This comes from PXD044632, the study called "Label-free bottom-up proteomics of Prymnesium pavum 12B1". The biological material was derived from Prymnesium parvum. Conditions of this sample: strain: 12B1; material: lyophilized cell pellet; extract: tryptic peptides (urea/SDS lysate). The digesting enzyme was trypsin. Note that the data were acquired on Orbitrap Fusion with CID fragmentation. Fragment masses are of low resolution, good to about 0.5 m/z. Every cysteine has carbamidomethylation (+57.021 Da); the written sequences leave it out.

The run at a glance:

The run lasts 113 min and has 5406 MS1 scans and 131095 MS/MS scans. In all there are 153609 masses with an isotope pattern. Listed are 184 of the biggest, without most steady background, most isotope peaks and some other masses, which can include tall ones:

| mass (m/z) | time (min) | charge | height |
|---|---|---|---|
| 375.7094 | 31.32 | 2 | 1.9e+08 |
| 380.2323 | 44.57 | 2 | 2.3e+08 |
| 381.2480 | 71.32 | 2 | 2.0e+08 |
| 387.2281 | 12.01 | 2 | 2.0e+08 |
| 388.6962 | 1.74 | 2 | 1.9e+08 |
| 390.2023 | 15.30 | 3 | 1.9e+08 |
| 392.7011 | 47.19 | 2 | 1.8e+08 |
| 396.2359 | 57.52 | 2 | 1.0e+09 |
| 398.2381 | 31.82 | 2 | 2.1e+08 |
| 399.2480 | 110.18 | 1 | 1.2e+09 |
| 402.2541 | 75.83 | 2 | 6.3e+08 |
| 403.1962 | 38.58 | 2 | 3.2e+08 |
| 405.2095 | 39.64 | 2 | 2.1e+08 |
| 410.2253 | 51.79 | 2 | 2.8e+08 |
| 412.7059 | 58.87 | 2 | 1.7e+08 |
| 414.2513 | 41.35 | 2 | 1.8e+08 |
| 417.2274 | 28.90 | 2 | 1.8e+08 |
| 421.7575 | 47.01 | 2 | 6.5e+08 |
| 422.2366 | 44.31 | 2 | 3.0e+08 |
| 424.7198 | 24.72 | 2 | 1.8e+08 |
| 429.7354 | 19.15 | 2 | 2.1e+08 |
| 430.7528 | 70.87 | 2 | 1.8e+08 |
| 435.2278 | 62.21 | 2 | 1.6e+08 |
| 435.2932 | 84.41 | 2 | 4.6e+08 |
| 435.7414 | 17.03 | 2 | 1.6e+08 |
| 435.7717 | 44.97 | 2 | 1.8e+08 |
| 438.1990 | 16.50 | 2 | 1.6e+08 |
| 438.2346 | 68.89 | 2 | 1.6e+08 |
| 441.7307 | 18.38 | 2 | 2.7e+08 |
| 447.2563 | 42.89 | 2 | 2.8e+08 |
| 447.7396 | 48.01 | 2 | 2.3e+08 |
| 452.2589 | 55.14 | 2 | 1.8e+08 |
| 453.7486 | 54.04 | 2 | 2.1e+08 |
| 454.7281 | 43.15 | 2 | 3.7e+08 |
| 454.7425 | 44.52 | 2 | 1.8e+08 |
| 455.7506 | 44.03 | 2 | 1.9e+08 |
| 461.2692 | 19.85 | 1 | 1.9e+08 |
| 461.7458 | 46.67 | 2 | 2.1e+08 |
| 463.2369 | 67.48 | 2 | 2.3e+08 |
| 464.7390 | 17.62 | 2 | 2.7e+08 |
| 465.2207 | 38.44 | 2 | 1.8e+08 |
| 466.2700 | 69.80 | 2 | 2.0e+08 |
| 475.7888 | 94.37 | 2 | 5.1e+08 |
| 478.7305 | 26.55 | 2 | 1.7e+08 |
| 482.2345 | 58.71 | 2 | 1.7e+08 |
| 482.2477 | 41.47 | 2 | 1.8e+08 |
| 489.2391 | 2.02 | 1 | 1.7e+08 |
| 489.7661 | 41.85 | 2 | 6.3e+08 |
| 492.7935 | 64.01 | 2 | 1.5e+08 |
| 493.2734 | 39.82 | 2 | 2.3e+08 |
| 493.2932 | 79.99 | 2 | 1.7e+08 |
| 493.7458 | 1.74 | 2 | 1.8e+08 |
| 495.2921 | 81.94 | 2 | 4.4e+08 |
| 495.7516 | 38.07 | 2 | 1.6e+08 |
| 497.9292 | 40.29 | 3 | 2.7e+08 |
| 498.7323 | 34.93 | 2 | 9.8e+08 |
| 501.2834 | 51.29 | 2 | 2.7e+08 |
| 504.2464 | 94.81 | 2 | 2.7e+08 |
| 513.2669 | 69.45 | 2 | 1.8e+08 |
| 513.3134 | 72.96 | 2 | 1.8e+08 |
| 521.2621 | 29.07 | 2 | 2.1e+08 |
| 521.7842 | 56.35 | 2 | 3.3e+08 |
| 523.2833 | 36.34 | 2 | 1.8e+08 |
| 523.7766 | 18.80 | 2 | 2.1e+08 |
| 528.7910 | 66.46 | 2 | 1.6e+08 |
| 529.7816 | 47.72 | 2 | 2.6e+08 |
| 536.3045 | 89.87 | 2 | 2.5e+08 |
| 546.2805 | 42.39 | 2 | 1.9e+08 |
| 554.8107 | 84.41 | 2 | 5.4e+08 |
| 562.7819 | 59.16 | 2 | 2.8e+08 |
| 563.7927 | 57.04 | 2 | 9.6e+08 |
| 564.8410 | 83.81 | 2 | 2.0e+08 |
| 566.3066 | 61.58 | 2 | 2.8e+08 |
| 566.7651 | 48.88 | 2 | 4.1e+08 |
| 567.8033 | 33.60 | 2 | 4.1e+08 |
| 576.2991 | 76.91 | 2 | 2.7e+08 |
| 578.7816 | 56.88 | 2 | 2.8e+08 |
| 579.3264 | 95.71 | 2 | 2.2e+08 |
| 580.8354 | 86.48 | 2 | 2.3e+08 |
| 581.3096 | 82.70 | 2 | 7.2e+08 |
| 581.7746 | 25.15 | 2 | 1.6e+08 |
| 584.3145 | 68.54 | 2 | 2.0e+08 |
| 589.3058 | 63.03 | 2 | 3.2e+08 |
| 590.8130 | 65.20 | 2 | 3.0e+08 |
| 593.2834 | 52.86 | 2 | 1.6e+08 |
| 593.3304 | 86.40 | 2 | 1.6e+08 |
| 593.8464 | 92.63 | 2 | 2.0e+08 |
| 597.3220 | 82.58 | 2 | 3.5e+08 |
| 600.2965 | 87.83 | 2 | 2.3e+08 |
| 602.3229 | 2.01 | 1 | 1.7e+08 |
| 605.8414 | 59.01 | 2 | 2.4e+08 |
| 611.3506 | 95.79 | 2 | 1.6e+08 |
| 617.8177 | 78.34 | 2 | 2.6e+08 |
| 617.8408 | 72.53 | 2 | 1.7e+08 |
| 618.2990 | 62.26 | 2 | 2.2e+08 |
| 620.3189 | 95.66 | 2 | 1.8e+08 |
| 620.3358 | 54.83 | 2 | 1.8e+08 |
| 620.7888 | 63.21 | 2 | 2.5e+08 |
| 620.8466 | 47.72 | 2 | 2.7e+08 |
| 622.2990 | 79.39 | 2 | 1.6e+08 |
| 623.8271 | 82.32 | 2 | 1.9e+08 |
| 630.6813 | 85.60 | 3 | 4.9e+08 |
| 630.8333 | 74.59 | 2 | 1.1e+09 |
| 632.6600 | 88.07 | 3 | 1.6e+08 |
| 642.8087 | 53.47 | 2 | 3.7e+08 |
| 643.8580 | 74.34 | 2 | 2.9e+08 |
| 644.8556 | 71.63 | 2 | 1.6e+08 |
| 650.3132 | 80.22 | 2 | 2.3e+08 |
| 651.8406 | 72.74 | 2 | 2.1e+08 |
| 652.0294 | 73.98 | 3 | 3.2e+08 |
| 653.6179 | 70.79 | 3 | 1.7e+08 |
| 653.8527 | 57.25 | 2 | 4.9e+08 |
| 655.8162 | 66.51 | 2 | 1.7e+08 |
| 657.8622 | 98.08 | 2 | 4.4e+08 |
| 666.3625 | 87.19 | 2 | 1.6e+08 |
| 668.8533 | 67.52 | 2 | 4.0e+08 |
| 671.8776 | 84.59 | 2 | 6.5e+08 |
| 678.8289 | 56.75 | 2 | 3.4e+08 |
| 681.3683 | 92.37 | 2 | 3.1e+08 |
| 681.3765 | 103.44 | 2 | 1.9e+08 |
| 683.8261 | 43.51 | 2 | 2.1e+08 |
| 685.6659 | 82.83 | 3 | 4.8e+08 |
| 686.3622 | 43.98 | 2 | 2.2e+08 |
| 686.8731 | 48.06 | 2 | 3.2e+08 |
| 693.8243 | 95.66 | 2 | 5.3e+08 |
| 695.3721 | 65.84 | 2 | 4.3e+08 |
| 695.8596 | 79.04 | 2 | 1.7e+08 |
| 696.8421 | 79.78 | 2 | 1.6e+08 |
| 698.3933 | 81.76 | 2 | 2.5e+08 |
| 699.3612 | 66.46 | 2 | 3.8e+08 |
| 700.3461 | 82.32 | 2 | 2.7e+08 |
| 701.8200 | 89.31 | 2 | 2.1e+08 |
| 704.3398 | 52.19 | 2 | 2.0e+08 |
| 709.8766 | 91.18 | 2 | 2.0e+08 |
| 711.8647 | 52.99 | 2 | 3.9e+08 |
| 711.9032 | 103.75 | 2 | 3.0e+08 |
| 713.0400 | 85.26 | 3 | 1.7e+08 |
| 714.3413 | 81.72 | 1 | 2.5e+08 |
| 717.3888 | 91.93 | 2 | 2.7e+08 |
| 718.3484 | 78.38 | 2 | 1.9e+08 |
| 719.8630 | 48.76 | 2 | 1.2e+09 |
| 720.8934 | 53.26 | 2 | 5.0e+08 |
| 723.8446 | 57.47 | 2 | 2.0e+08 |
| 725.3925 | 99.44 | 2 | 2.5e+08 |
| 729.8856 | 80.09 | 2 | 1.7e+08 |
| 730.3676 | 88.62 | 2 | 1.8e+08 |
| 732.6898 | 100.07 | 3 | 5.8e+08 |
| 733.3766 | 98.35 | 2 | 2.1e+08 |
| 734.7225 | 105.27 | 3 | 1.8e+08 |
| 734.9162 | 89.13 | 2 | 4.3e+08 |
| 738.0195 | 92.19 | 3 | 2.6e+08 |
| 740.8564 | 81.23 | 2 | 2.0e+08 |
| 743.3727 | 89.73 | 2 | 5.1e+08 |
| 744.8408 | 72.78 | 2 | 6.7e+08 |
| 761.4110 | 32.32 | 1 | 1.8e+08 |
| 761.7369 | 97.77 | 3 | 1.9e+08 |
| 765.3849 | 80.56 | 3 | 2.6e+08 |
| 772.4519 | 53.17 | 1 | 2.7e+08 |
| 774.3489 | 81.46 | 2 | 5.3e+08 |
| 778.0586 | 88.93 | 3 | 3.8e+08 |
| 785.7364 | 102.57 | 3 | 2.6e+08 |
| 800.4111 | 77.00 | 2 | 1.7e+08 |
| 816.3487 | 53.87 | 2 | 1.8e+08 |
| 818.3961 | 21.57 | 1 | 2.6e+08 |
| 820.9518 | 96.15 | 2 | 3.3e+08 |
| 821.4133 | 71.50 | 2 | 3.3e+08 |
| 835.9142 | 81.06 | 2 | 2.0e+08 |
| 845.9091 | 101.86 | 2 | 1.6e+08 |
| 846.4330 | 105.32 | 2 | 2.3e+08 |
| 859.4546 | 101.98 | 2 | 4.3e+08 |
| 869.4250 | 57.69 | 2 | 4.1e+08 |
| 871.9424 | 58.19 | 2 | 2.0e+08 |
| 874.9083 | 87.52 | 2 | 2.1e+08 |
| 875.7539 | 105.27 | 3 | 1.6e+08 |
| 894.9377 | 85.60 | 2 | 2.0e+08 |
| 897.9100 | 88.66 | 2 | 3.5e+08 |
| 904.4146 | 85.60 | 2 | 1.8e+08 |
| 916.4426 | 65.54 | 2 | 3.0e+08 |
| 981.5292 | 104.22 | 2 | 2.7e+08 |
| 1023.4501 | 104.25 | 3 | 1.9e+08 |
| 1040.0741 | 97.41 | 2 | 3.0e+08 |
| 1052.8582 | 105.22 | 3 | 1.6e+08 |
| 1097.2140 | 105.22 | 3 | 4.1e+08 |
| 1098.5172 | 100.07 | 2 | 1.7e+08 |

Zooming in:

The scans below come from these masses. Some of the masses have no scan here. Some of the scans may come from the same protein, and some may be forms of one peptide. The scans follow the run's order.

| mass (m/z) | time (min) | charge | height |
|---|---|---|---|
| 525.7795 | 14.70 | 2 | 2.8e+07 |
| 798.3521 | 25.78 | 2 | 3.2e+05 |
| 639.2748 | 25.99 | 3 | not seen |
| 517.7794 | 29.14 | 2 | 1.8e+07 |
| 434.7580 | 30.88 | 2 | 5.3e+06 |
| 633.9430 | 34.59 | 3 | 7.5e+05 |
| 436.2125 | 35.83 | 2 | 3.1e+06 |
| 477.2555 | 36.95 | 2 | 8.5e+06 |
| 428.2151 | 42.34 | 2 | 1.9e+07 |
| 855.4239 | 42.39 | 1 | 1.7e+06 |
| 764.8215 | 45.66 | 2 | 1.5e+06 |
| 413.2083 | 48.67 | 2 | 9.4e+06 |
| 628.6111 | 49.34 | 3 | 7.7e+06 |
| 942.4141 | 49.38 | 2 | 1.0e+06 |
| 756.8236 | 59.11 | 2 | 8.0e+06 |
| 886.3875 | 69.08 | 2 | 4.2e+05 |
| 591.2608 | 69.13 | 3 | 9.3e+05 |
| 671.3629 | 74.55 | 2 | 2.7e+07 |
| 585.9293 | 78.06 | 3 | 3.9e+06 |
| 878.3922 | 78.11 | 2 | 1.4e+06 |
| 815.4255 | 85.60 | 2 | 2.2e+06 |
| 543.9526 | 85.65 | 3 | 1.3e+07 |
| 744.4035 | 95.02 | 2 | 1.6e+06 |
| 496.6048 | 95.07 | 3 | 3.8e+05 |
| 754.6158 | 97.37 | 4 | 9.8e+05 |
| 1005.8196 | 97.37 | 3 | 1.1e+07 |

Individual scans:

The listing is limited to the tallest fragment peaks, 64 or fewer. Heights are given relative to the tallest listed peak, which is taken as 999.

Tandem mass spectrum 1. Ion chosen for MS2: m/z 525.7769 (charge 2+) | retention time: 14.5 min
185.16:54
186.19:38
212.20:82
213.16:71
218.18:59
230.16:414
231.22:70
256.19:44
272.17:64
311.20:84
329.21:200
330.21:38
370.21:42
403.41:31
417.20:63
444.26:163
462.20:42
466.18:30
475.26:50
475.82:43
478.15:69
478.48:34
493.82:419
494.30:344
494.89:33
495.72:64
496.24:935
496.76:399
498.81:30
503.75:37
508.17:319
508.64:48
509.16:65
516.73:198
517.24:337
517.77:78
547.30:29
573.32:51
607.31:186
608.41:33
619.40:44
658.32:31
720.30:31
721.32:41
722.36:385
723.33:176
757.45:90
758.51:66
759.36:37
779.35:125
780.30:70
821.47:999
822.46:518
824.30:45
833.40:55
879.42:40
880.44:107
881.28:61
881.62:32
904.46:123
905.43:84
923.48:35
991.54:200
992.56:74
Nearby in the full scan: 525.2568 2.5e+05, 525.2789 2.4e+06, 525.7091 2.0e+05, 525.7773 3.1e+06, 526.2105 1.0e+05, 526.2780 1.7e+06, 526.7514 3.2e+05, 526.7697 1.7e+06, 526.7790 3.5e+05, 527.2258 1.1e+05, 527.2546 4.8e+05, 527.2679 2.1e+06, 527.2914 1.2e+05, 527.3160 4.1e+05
Match: TKVDEM(+15.99)IAK
Confidence: 99%
Assigned peaks: 212.20 b2-H2O, 218.18 y2, 230.16 b2, 311.20 b3-H2O, 329.21 b3, 444.26 b4, 475.26 y8++, 517.24 prec-H2O++, 573.32 b5, 607.31 y5, 608.41 y5 isotope, 720.30 b6, 722.36 y6, 723.33 y6 isotope, 821.47 y7, 822.46 y7 isotope, 833.40 b7, 904.46 b8, 905.43 b8 isotope

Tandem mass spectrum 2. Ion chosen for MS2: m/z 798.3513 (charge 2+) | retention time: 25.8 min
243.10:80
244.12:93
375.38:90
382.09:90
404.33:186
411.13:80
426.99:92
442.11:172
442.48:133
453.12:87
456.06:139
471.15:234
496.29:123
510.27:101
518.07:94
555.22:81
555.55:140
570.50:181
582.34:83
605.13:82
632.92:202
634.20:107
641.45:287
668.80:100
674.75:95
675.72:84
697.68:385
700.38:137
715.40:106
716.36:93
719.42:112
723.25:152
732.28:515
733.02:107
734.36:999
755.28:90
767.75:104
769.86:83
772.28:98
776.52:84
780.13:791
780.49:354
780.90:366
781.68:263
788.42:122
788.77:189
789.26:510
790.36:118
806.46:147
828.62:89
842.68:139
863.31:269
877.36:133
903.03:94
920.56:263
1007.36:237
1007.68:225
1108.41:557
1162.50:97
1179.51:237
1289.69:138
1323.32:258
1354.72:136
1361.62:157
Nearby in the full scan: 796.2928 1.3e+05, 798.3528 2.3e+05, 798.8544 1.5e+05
Match: NSAGSATSGGSGGSNWAK
Confidence: 99%
Assigned peaks: 404.33 y3, 471.15 b6-NH3, 518.07 y4, 605.13 y5, 697.68 y16++, 715.40 b9-H2O, 719.42 y7, 732.28 y17-H2O++, 772.28 b10-H2O, 788.42 y8-H2O, 789.26 prec-H2O++, 806.46 y8, 863.31 y9, 877.36 b11, 920.56 y10, 1007.36 y11, 1108.41 y12, 1162.50 y13-NH3, 1179.51 y13

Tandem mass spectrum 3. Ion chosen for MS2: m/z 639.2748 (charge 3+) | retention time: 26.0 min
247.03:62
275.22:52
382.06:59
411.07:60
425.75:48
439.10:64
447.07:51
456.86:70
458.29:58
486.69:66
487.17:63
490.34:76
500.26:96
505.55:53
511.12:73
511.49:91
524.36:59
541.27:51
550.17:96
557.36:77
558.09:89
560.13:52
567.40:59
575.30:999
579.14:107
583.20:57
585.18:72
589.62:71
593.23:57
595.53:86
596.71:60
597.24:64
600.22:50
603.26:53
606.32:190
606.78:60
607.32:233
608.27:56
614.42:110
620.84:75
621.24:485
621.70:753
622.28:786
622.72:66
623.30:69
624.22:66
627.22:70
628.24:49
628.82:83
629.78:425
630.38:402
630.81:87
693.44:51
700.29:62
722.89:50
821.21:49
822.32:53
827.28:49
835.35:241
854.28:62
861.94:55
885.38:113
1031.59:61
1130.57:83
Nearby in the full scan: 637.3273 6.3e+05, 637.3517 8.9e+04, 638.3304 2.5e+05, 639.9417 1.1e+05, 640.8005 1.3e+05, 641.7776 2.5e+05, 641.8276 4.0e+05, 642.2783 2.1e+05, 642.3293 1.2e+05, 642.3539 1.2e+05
Match: VM(+15.99)GQNM(+15.99)VSESDMGKDKQ
Confidence: 75%
Next best: VM(+15.99)GQNMVSESDM(+15.99)GKDKQ, 5%
The site of the modification is ambiguous.
Assigned peaks for the first candidate: 247.03 b2, 275.22 y2, 500.26 y4-H2O, 575.30 y5, 693.44 b6, 835.35 y15++, 885.38 b16++

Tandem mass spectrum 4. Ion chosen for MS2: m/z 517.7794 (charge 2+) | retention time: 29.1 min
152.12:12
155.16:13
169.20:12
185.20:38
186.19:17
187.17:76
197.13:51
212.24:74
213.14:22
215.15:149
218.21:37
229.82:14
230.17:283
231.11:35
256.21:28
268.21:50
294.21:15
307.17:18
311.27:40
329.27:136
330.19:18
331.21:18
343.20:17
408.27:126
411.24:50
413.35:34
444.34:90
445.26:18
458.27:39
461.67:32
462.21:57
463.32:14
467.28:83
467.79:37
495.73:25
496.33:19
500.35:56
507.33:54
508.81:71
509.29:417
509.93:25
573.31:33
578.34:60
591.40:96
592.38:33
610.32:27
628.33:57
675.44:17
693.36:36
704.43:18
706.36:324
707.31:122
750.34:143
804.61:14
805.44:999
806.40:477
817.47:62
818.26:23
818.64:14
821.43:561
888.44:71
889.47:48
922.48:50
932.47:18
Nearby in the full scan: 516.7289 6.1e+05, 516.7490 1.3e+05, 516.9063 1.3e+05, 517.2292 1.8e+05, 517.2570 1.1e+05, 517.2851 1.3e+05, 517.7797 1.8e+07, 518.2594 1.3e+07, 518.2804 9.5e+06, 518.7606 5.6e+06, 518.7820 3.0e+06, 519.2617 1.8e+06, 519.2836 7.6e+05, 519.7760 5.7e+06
Relative to scan 1, the neutral mass is about 15.99 Da lighter. The peaks in common include scan 1's b2, b3, b4 and y2. Moved by the same mass: that scan's b7 to 817.47, b8 to 888.44, y5 to 591.40, y6 to 706.36, y7 to 805.44.
Match: TKVDEMIAK
Confidence: 99%
Assigned peaks: 212.24 b2-H2O, 218.21 y2, 230.17 b2, 311.27 b3-H2O, 329.27 b3, 444.34 b4, 462.21 y4, 463.32 y4 isotope, 467.28 y8++, 508.81 prec-H2O++, 591.40 y5, 592.38 y5 isotope, 706.36 y6, 707.31 y6 isotope, 805.44 y7, 806.40 y7 isotope, 817.47 b7, 888.44 b8, 889.47 b8 isotope

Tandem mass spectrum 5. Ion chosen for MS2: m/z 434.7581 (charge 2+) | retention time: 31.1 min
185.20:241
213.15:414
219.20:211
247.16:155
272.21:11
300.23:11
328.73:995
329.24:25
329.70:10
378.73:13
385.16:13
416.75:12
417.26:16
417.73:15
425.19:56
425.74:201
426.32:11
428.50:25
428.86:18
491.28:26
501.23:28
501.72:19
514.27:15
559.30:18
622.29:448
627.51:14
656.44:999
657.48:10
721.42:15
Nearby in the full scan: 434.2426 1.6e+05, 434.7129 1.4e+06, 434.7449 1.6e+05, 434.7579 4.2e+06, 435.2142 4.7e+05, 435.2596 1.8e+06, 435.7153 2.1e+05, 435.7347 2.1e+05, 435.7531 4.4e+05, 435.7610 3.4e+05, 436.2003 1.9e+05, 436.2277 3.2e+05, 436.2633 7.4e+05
Match: VLPPVSEK
Confidence: 90%
Assigned peaks: 185.20 a2, 213.15 b2, 328.73 y6++, 425.74 prec-H2O++, 656.44 y6, 657.48 y6 isotope

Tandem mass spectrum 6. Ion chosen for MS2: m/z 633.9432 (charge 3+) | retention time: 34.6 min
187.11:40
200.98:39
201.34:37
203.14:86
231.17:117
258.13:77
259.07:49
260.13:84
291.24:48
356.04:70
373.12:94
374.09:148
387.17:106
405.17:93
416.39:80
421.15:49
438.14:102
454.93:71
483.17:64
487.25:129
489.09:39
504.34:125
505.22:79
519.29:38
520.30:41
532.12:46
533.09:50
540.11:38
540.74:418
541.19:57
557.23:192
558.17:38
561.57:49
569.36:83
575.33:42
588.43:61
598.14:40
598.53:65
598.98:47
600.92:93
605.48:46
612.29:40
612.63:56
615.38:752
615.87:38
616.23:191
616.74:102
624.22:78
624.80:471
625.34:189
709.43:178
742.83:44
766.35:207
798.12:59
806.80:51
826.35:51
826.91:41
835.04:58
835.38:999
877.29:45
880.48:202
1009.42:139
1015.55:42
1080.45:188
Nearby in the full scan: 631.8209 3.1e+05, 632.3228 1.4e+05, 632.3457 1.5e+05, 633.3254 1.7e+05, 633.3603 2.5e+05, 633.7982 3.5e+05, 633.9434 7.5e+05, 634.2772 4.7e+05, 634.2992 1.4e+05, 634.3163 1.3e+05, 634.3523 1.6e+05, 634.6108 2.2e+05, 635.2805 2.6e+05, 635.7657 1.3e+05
Match: VMGQNM(+15.99)VSESDMGKDKQ
Confidence: 98%
Assigned peaks: 203.14 a2, 231.17 b2, 258.13 y2-NH3, 260.13 a3, 373.12 y3-NH3, 416.39 b4, 454.93 y8++, 519.29 y9++, 557.23 y5-H2O or y15+++, 575.33 y5, 600.92 y16+++, 612.29 y11++, 742.83 y13++, 806.80 y14++, 835.38 y15++, 877.29 b16++

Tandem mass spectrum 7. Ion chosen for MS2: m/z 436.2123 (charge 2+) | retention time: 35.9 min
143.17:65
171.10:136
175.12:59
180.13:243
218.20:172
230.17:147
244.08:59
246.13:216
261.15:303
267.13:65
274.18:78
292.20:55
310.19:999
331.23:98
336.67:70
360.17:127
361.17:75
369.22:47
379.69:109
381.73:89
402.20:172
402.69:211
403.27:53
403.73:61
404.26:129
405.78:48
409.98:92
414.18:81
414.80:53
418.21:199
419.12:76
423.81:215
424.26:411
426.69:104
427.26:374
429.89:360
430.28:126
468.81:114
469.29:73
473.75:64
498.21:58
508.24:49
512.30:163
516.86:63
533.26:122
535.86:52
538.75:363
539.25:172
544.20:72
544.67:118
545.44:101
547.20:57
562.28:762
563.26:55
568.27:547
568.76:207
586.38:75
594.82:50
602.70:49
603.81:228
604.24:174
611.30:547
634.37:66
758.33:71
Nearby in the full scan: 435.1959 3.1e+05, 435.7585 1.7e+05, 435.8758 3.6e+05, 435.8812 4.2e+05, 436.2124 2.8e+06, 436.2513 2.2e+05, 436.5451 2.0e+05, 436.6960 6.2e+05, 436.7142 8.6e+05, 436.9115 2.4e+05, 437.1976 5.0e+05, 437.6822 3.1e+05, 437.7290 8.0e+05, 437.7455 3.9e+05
Match: LM(+15.99)VSDYK
Confidence: 98%
Assigned peaks: 261.15 b2, 292.20 y2-H2O, 310.19 y2, 360.17 b3, 379.69 y6++, 427.26 prec-H2O++, 512.30 y4, 544.20 b5-H2O, 562.28 b5, 563.26 b5 isotope, 611.30 y5, 758.33 y6

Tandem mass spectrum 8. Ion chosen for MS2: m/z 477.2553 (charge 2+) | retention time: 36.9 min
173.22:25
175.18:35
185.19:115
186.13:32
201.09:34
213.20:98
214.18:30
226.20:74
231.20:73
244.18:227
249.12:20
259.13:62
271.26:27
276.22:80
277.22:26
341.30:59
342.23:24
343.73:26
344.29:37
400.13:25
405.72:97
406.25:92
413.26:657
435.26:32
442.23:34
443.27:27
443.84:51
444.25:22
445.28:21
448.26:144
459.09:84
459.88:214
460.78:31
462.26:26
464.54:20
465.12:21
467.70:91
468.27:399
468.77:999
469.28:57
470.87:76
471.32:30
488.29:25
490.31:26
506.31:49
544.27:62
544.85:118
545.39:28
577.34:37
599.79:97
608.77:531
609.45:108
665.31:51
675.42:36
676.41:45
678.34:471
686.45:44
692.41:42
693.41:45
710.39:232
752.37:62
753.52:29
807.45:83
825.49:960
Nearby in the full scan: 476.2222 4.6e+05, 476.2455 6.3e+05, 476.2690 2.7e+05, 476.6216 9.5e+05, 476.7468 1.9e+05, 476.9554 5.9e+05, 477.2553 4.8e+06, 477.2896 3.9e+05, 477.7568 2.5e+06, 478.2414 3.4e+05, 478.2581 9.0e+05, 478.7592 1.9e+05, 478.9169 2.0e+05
Match: KFTEGFPK
Confidence: 99%
Assigned peaks: 226.20 y2-H2O, 244.18 y2, 259.13 b2-NH3, 276.22 b2, 413.26 y7++, 448.26 y4, 468.27 prec-H2O++, 488.29 b4-H2O, 506.31 b4, 577.34 y5, 678.34 y6, 692.41 b6-H2O, 693.41 b6-NH3, 710.39 b6, 807.45 b7, 825.49 y7

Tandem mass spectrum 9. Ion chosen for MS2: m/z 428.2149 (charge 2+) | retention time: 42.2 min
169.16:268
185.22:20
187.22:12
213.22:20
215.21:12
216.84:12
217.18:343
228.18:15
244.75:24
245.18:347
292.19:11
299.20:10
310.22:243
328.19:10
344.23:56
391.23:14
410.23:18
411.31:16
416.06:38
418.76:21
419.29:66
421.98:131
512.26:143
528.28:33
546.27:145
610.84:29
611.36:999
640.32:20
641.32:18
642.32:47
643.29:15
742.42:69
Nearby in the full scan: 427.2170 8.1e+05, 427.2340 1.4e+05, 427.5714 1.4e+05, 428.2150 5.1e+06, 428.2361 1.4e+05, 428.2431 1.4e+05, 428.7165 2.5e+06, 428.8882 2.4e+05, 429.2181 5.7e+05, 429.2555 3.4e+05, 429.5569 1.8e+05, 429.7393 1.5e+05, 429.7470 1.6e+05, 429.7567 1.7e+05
Against scan 7, the neutral mass is about 15.99 Da lighter. The peaks in common include that scan's y2, y4 and y5. Shifted by that mass: that scan's b2 to 245.18, b3 to 344.23, b5 to 546.27, y6 to 742.42.
Match: LMVSDYK
Confidence: 98%
Assigned peaks: 217.18 a2, 245.18 b2, 310.22 y2, 344.23 b3, 419.29 prec-H2O++, 512.26 y4, 528.28 b5-H2O, 546.27 b5, 611.36 y5, 742.42 y6

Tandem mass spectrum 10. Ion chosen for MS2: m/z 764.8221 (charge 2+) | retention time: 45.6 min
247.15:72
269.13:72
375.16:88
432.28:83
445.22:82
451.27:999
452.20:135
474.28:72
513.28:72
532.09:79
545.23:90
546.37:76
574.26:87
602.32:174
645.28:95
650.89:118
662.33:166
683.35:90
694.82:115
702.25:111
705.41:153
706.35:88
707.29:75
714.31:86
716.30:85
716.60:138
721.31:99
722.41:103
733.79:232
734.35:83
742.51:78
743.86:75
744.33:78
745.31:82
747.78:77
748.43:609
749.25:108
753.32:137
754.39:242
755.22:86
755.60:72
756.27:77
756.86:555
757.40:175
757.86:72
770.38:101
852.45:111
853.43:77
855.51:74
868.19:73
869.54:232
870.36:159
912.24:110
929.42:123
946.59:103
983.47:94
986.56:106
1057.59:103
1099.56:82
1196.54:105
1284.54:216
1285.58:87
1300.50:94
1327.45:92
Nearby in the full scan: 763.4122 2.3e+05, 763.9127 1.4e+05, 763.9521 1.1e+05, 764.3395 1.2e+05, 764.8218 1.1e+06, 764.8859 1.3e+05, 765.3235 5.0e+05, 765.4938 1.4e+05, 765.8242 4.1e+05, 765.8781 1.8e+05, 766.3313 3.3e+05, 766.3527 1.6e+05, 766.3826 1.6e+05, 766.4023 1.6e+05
Match: VM(+15.99)GQNMVSESDMGK
Confidence: 85%
Next best: VMGQNM(+15.99)VSESDMGK, 5%
The site of the modification is ambiguous.
Assigned peaks for the first candidate: 247.15 b2, 432.28 b4, 748.43 a7, 753.32 y7, 852.45 y8, 853.43 y8 isotope, 983.47 y9

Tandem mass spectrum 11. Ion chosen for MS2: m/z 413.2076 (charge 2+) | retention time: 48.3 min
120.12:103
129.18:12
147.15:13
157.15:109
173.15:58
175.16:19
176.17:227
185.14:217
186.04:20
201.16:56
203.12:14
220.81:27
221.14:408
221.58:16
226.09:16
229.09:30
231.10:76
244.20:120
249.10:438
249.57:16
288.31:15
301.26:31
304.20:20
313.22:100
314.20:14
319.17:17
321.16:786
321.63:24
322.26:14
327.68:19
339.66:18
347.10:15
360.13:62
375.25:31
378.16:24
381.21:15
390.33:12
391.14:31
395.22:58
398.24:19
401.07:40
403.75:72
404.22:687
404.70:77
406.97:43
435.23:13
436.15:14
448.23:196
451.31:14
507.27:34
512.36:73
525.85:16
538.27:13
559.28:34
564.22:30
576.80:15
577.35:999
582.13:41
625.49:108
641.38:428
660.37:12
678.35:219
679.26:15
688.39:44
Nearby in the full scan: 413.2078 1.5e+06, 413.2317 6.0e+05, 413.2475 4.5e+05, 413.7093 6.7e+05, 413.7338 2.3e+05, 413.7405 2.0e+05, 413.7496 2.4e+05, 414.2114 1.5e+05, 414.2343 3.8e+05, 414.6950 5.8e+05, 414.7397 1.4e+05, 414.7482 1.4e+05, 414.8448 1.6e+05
Relative to scan 8, the neutral mass is about 128.10 Da lighter. Recurring here: scan 8's y2, y4, y5 and y6. Shifted by that mass: that scan's b4 to 378.16 (b3 here), b6 to 582.13 (b5 here).
Match: FTEGFPK
Confidence: 99%
Assigned peaks: 221.14 a2, 231.10 b2-H2O, 244.20 y2, 249.10 b2, 360.13 b3-H2O, 378.16 b3, 391.14 y3, 404.22 prec-H2O++, 448.23 y4, 559.28 y5-H2O, 564.22 b5-H2O, 577.35 y5, 582.13 b5, 678.35 y6

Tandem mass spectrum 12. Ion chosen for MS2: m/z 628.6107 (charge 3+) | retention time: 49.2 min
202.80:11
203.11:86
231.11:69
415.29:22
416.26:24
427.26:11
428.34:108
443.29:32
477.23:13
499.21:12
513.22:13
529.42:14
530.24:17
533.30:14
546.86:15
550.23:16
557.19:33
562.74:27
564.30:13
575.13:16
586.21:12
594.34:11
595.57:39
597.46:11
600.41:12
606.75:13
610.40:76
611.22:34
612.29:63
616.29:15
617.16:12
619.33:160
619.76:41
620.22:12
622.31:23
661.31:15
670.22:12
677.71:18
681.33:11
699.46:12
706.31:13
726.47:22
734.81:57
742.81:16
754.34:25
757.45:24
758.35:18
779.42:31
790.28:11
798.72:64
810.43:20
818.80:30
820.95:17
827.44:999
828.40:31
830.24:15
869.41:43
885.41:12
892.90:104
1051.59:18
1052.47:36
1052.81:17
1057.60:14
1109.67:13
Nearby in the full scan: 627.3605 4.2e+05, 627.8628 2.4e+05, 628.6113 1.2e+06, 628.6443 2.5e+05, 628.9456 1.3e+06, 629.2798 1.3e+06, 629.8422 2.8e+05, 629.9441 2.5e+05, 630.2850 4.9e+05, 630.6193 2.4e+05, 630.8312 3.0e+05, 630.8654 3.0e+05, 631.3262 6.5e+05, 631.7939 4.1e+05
Compared with scan 6, this peptide measures about 16.00 Da lighter. Recurring here: that scan's b2, b4 and y11++. Moved by the same mass, divided by the ion's charge: that scan's b16++ to 869.41, y13++ to 734.81, y14++ to 798.72, y15++ to 827.44.
Match: VMGQNMVSESDMGKDKQ
Confidence: 99%
Assigned peaks: 203.11 a2, 231.11 b2, 415.29 b8-H2O++, 416.26 b4, 557.19 y5-H2O, 562.74 y10++, 612.29 y11++, 734.81 y13++, 798.72 y14++, 827.44 y15++, 869.41 b16++, 892.90 y16++

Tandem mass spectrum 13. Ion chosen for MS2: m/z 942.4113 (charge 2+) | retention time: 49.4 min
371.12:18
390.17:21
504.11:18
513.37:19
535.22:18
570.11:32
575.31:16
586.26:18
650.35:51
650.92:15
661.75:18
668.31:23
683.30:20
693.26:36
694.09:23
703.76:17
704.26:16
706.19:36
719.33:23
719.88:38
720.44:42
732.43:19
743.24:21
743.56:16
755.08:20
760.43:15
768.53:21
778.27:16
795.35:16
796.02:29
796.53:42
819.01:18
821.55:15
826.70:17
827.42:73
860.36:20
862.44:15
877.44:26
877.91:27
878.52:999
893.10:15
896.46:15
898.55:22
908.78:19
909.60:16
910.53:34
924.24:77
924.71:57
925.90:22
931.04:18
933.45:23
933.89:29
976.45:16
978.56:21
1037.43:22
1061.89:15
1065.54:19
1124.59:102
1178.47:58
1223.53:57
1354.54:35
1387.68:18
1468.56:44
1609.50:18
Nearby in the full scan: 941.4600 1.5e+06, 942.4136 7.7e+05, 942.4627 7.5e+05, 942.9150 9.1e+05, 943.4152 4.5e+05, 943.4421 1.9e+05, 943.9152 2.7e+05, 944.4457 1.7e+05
Match: VMGQNMVSESDMGKDKQ
Confidence: 99%
Assigned peaks: 390.17 y3, 575.31 y5, 706.19 y6, 743.24 b7-NH3, 827.42 y15++, 933.45 prec-H2O++, 1037.43 y9, 1124.59 y10, 1178.47 b11, 1223.53 y11, 1354.54 y12, 1468.56 y13

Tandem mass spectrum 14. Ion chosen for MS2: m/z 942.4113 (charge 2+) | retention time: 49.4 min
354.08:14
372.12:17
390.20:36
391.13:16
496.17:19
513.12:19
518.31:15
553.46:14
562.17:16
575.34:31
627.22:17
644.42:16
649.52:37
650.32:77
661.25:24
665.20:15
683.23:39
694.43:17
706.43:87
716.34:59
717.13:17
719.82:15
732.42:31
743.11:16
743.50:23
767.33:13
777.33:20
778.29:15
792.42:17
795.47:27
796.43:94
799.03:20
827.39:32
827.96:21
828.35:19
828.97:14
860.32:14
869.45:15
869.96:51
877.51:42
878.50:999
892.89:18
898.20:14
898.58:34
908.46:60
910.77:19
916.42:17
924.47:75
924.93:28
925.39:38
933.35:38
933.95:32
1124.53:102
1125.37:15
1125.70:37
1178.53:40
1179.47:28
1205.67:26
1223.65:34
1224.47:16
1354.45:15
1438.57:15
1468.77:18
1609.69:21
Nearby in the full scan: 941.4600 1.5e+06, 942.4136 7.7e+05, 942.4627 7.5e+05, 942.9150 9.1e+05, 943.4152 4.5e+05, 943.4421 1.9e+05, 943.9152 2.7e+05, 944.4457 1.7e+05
The same precursor as scan 13 and at about the same time. The peaks in common include scan 13's b11, y3, y5, y6, y10, y11 and y15++.
Match: VMGQNMVSESDMGKDKQ
Confidence: 99%
Assigned peaks: 390.20 y3, 518.31 y4, 575.34 y5, 661.25 b6, 706.43 y6, 732.42 a7, 743.50 b7-NH3, 796.43 b15-H2O++, 827.39 y15++, 908.46 y8, 933.35 prec-H2O++, 1124.53 y10, 1125.37 y10 isotope, 1178.53 b11, 1179.47 b11 isotope, 1205.67 y11-H2O, 1223.65 y11, 1224.47 y11 isotope, 1609.69 b15

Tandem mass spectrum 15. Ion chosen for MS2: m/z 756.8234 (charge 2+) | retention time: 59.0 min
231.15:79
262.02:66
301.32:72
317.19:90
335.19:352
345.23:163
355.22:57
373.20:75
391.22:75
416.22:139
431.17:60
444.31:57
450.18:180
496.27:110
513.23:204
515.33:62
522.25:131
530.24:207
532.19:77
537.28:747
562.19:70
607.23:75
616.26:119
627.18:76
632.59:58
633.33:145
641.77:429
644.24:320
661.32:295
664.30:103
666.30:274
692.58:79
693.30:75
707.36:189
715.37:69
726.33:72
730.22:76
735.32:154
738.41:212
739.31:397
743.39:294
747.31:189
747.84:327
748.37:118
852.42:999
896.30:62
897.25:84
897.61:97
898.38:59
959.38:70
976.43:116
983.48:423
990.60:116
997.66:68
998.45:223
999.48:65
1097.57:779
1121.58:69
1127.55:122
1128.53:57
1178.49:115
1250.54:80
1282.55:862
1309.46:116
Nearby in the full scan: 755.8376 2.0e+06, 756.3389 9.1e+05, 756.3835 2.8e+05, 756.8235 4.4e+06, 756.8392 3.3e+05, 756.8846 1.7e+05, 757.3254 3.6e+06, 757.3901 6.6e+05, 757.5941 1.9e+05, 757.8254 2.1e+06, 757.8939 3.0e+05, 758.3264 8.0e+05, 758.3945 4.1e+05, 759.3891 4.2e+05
Against scan 10, the neutral mass is about 16.00 Da lighter. The peaks in common include scan 10's y8 and y9. Shifted by that mass: scan 10's b2 to 231.15, b4 to 416.22.
Match: VMGQNMVSESDMGK
Confidence: 99%
Assigned peaks: 231.15 b2, 317.19 y3-H2O, 335.19 y3, 416.22 b4, 450.18 y4, 513.23 b5-NH3, 530.24 b5, 537.28 y5, 633.33 a6, 641.77 y12++, 644.24 b6-NH3, 661.32 b6, 666.30 y6, 707.36 y13++, 735.32 y7-H2O, 743.39 b7-NH3, 747.84 prec-H2O++, 852.42 y8, 959.38 b9-NH3, 976.43 b9, 983.48 y9, 1097.57 y10, 1178.49 b11, 1282.55 y12, 1309.46 b12

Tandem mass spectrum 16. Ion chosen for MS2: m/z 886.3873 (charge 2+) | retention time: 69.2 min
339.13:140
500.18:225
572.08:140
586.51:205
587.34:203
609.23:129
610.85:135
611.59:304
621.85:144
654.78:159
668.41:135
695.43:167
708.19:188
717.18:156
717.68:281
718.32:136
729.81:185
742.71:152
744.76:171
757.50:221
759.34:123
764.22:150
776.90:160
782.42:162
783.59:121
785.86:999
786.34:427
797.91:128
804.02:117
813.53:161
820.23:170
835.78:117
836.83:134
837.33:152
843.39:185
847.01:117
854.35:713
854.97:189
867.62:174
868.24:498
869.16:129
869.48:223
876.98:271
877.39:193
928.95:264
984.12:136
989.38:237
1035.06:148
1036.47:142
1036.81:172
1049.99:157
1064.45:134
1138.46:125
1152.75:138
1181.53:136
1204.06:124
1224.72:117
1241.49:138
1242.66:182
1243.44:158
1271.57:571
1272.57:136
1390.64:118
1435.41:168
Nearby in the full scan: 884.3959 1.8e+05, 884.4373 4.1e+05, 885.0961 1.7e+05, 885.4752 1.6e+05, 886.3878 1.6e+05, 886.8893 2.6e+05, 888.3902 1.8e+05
Match: AICADKEFEM(+15.99)WGNGK
Confidence: 90%
Assigned peaks: 708.19 y6, 837.33 y7, 877.39 prec-H2O++, 1064.45 b9, 1241.49 y10

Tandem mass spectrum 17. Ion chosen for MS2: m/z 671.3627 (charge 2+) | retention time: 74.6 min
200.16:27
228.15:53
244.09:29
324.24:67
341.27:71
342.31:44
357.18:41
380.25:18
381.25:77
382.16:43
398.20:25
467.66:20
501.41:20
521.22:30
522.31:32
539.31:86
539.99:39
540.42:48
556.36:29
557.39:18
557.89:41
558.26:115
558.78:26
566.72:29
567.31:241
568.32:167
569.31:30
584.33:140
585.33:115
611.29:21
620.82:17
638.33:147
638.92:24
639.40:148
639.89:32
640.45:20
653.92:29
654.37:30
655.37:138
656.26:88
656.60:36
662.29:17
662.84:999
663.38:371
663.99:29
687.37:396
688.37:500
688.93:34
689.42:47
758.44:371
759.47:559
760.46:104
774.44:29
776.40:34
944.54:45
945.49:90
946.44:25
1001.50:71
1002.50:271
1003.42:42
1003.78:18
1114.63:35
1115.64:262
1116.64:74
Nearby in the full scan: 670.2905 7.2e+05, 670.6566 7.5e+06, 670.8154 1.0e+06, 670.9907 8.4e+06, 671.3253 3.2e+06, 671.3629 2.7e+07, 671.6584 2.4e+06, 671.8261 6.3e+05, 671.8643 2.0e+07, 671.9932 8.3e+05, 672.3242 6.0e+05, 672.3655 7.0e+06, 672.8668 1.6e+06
Match: QVLGWAPNTTVR
Confidence: 90%
Assigned peaks: 200.16 a2, 228.15 b2, 324.24 b3-NH3, 341.27 b3, 357.18 y3-H2O, 380.25 b4-H2O, 381.25 b4-NH3, 398.20 b4, 556.36 a5, 558.26 y10++, 567.31 b5-NH3, 584.33 b5, 638.33 b6-NH3, 655.37 b6, 662.84 prec-H2O++, 687.37 y6, 758.44 y7, 944.54 y8, 1001.50 y9, 1114.63 y10

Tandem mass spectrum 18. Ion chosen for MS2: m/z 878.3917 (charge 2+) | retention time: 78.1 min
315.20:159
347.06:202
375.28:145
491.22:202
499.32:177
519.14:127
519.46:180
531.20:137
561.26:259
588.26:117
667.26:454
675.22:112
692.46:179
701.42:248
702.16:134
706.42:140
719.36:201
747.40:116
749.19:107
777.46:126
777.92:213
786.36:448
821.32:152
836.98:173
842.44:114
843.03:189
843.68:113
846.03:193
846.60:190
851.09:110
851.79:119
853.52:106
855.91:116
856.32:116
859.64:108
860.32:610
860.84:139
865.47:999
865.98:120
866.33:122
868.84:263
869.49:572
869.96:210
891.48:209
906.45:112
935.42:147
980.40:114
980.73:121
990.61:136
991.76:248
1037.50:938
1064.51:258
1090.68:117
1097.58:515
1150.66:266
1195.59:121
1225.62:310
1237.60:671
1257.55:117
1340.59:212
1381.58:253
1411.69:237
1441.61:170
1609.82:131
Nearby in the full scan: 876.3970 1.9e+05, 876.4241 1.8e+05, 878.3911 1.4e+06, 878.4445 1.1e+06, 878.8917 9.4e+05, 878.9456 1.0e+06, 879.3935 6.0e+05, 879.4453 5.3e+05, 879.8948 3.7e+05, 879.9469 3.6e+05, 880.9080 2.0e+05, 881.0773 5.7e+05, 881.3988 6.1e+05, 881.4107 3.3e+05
Relative to scan 16, the neutral mass is about 15.99 Da lighter. The peaks in common include scan 16's b9. Shifted by that mass: that scan's y6 to 692.46, y7 to 821.32, y10 to 1225.62.
Match: AICADKEFEMWGNGK
Confidence: 99%
Assigned peaks: 375.28 y4, 531.20 b5, 561.26 y5, 692.46 y6, 706.42 y12++, 786.36 y13++, 821.32 y7, 843.03 y14++, 869.49 prec-H2O++, 935.42 b8, 1064.51 b9, 1097.58 y9, 1195.59 b10, 1225.62 y10, 1340.59 y11, 1381.58 b11, 1411.69 y12, 1609.82 b14

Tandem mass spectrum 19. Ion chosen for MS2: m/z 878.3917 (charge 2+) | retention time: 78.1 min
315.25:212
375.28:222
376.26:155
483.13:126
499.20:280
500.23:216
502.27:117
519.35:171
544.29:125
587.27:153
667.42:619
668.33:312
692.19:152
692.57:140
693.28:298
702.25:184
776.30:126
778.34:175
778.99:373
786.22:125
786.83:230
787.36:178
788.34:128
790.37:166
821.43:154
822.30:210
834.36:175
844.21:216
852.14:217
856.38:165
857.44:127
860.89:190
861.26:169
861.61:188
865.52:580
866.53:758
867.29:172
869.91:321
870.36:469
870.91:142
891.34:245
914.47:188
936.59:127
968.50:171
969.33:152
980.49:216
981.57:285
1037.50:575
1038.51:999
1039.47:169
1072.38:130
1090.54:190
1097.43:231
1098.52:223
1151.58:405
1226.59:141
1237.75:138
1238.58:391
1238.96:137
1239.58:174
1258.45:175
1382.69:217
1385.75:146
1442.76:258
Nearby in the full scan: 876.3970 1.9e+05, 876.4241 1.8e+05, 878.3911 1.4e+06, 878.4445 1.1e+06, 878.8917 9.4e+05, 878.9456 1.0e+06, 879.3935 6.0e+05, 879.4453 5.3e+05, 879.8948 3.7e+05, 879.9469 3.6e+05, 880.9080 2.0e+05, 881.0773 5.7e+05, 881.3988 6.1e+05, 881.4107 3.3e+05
Same precursor as scan 18 and at about the same time. Recurring here: scan 18's y4, y6, y7 and y9.
Match: AICADKEFEMWGNGK
Confidence: 90%
Assigned peaks: 375.28 y4, 544.29 y5-NH3, 692.19 y6, 821.43 y7, 870.36 prec-NH3++, 968.50 y8, 1097.43 y9

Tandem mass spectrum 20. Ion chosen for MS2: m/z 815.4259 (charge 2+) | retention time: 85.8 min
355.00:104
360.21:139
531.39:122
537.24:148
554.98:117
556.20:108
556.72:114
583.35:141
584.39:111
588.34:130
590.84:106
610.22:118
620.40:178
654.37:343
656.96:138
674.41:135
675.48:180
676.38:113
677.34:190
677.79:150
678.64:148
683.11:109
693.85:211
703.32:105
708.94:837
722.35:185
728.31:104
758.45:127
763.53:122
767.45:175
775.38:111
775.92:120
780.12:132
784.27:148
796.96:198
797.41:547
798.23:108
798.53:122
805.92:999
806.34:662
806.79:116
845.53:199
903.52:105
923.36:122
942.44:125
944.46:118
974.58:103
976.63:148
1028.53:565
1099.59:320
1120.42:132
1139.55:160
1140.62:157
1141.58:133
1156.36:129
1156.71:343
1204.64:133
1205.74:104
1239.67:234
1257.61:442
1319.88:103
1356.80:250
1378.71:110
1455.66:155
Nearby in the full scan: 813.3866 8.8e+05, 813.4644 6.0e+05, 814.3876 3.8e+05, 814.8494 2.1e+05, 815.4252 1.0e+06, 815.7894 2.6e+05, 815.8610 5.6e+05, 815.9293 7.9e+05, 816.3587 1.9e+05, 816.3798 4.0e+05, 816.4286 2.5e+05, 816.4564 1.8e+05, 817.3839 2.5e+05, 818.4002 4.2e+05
Match: ICVTGAGGFIASHLAR
Confidence: 99%
Assigned peaks: 531.39 b5, 583.35 y5, 654.37 y6, 767.45 y7, 806.34 prec-H2O++, 845.53 b9-H2O, 976.63 b10, 1028.53 y10, 1099.59 y11, 1139.55 y12-NH3, 1156.71 y12, 1239.67 y13-H2O, 1257.61 y13, 1356.80 y14, 1455.66 b15

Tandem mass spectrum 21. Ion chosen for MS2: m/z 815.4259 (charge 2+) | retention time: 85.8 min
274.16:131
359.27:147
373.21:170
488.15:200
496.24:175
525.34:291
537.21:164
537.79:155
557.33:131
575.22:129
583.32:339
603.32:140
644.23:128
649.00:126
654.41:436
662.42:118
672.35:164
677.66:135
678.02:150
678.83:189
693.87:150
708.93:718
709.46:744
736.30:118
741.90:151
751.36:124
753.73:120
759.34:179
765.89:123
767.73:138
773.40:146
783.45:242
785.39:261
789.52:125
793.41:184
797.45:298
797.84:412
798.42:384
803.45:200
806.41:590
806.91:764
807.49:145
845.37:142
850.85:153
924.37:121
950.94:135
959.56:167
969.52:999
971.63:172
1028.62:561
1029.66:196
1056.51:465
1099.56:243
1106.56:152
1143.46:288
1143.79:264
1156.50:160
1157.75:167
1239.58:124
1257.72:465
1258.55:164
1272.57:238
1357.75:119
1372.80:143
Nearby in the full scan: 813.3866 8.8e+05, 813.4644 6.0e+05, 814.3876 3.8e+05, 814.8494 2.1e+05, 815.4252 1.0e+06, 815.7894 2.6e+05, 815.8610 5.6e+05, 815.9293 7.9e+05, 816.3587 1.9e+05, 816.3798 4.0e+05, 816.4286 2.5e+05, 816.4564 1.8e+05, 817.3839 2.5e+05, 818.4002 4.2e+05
The same precursor as scan 20 and at about the same time. The peaks in common include scan 20's y5, y6, y10, y11 and y13.
Match: ICVTGAGGFIASHLAR
Confidence: 99%
Assigned peaks: 274.16 b2, 359.27 y3, 373.21 b3, 496.24 y4, 583.32 y5, 654.41 y6, 806.41 prec-H2O++, 845.37 b9-H2O, 971.63 y9, 1028.62 y10, 1029.66 y10 isotope, 1099.56 y11, 1106.56 a12, 1257.72 y13, 1258.55 y13 isotope

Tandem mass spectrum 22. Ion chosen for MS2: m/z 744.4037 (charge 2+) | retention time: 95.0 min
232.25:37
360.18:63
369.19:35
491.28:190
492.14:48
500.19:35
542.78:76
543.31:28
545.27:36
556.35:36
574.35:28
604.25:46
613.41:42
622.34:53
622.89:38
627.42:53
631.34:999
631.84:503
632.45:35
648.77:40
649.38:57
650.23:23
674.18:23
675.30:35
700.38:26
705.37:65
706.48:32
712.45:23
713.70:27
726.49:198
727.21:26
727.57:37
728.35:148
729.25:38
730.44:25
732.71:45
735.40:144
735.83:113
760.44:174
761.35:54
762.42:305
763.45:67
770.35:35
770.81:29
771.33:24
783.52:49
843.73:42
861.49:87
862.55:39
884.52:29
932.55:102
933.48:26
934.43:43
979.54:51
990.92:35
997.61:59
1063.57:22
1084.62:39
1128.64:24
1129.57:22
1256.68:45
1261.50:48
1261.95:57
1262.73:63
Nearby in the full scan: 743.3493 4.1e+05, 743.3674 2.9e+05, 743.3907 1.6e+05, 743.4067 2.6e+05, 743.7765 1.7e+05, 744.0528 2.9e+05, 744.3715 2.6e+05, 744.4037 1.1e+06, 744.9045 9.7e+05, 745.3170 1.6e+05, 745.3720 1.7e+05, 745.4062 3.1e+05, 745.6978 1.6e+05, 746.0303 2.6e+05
Match: LIPTMAVGTIMQGR
Confidence: 99%
Assigned peaks: 232.25 y2, 360.18 y3, 491.28 y4, 492.14 y4 isotope, 556.35 b5, 604.25 y5, 627.42 b6, 631.34 y12++, 705.37 y6, 706.48 y6 isotope, 726.49 b7, 735.40 prec-H2O++, 762.42 y7, 763.45 y7 isotope, 783.52 b8, 861.49 y8, 862.55 y8 isotope, 884.52 b9, 932.55 y9, 933.48 y9 isotope, 979.54 b10-H2O, 997.61 b10, 1063.57 y10, 1128.64 b11, 1256.68 b12

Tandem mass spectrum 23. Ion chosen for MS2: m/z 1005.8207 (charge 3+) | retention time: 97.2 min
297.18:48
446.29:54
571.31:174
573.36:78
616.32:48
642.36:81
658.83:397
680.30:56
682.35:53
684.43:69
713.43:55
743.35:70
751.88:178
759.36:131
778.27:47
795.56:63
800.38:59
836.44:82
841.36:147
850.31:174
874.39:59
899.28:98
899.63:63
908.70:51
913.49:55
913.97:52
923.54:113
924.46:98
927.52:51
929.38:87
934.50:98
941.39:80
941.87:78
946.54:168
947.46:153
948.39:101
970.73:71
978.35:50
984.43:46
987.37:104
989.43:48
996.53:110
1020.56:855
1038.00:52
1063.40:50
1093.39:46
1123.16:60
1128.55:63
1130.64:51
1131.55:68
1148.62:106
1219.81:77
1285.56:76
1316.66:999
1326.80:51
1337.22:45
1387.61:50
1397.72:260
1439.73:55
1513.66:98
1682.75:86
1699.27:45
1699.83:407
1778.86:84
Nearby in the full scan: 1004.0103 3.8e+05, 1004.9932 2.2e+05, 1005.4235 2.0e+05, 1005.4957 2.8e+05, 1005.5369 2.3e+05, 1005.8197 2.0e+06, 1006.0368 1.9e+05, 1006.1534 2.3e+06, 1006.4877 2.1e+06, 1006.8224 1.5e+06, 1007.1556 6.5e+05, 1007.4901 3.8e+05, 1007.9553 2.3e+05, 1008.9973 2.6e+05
Match: QLTEDIAGLKEEDAWPAQPQDAYGLEK
Confidence: 99%
Assigned peaks: 446.29 y4, 658.83 y12++, 680.30 y6, 682.35 b6-H2O, 751.88 y13++, 795.56 y7, 841.36 b15-H2O++, 850.31 b15++, 899.28 b16++, 913.49 a9, 923.54 y8 or b9-H2O, 934.50 b17++, 941.39 b9, 1020.56 y9, 1123.16 y20++, 1130.64 y10-H2O, 1131.55 y10-NH3, 1148.62 y10, 1285.56 b23++, 1316.66 y12, 1337.22 y24++, 1387.61 y25++, 1513.66 b14, 1699.83 b15, 1778.86 b16-H2O

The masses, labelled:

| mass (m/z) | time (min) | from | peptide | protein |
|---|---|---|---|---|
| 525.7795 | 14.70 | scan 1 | TKVDEM(+15.99)IAK | NAD-dependent epimerase/dehydratase domain-containing protein (A0AB34J5H8) |
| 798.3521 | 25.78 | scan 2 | NSAGSATSGGSGGSNWAK | C-CAP/cofactor C-like domain-containing protein (A0AB34J0V6) |
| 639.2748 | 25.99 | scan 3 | VM(+15.99)GQNM(+15.99)VSESDMGKDKQ (uncertain) | NAD-dependent epimerase/dehydratase domain-containing protein (A0AB34J5H8), if the peptide is right |
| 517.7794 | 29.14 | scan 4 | TKVDEMIAK | NAD-dependent epimerase/dehydratase domain-containing protein (A0AB34J5H8) |
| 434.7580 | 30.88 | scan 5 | VLPPVSEK | NAD-dependent epimerase/dehydratase domain-containing protein (A0AB34J5H8) |
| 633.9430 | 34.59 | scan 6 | VMGQNM(+15.99)VSESDMGKDKQ | NAD-dependent epimerase/dehydratase domain-containing protein (A0AB34J5H8) |
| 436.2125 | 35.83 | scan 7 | LM(+15.99)VSDYK | NAD-dependent epimerase/dehydratase domain-containing protein (A0AB34J5H8) |
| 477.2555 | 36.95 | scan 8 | KFTEGFPK | NAD-dependent epimerase/dehydratase domain-containing protein (A0AB34J5H8) |
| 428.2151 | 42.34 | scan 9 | LMVSDYK | NAD-dependent epimerase/dehydratase domain-containing protein (A0AB34J5H8) |
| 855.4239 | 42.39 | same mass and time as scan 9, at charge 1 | LMVSDYK | NAD-dependent epimerase/dehydratase domain-containing protein (A0AB34J5H8) |
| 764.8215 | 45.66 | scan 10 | VM(+15.99)GQNMVSESDMGK (site uncertain) | NAD-dependent epimerase/dehydratase domain-containing protein (A0AB34J5H8) |
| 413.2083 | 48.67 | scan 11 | FTEGFPK | NAD-dependent epimerase/dehydratase domain-containing protein (A0AB34J5H8) |
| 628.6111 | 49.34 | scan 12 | VMGQNMVSESDMGKDKQ | NAD-dependent epimerase/dehydratase domain-containing protein (A0AB34J5H8) |
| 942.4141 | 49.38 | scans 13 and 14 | VMGQNMVSESDMGKDKQ | NAD-dependent epimerase/dehydratase domain-containing protein (A0AB34J5H8) |
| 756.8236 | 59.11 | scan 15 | VMGQNMVSESDMGK | NAD-dependent epimerase/dehydratase domain-containing protein (A0AB34J5H8) |
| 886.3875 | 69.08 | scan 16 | AICADKEFEM(+15.99)WGNGK | NAD-dependent epimerase/dehydratase domain-containing protein (A0AB34J5H8) |
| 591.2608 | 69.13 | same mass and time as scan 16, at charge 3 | AICADKEFEM(+15.99)WGNGK | NAD-dependent epimerase/dehydratase domain-containing protein (A0AB34J5H8) |
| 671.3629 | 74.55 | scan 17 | QVLGWAPNTTVR | NAD-dependent epimerase/dehydratase domain-containing protein (A0AB34J5H8) |
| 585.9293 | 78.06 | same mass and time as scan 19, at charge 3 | AICADKEFEMWGNGK | NAD-dependent epimerase/dehydratase domain-containing protein (A0AB34J5H8) |
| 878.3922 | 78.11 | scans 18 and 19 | AICADKEFEMWGNGK | NAD-dependent epimerase/dehydratase domain-containing protein (A0AB34J5H8) |
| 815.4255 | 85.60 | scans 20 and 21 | ICVTGAGGFIASHLAR | NAD-dependent epimerase/dehydratase domain-containing protein (A0AB34J5H8) |
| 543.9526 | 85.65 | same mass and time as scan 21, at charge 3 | ICVTGAGGFIASHLAR | NAD-dependent epimerase/dehydratase domain-containing protein (A0AB34J5H8) |
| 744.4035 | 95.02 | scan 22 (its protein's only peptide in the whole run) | LIPTMAVGTIMQGR | Sugar phosphate transporter domain-containing protein (A0AB34KBY9) (rests on one peptide) |
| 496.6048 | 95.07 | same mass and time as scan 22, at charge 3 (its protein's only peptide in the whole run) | LIPTMAVGTIMQGR | Sugar phosphate transporter domain-containing protein (A0AB34KBY9) (rests on one peptide) |
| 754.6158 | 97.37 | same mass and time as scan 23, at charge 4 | QLTEDIAGLKEEDAWPAQPQDAYGLEK | NAD-dependent epimerase/dehydratase domain-containing protein (A0AB34J5H8) |
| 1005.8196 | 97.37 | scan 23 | QLTEDIAGLKEEDAWPAQPQDAYGLEK | NAD-dependent epimerase/dehydratase domain-containing protein (A0AB34J5H8) |

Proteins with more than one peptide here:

- Scans 1, 4, 5, 6, 7, 8, 9, 10, 11, 12, 13, 14, 15, 16, 17, 18, 19, 20, 21 and 23: 11 peptides of NAD-dependent epimerase/dehydratase domain-containing protein (AB1Y20_003681, A0AB34J5H8). These scans cover residues 2-17, 20-35, 142-168, 216-230, 248-254, 305-316, 328-336 and 348-364 of its 364 residues. Scan 3 may belong here too.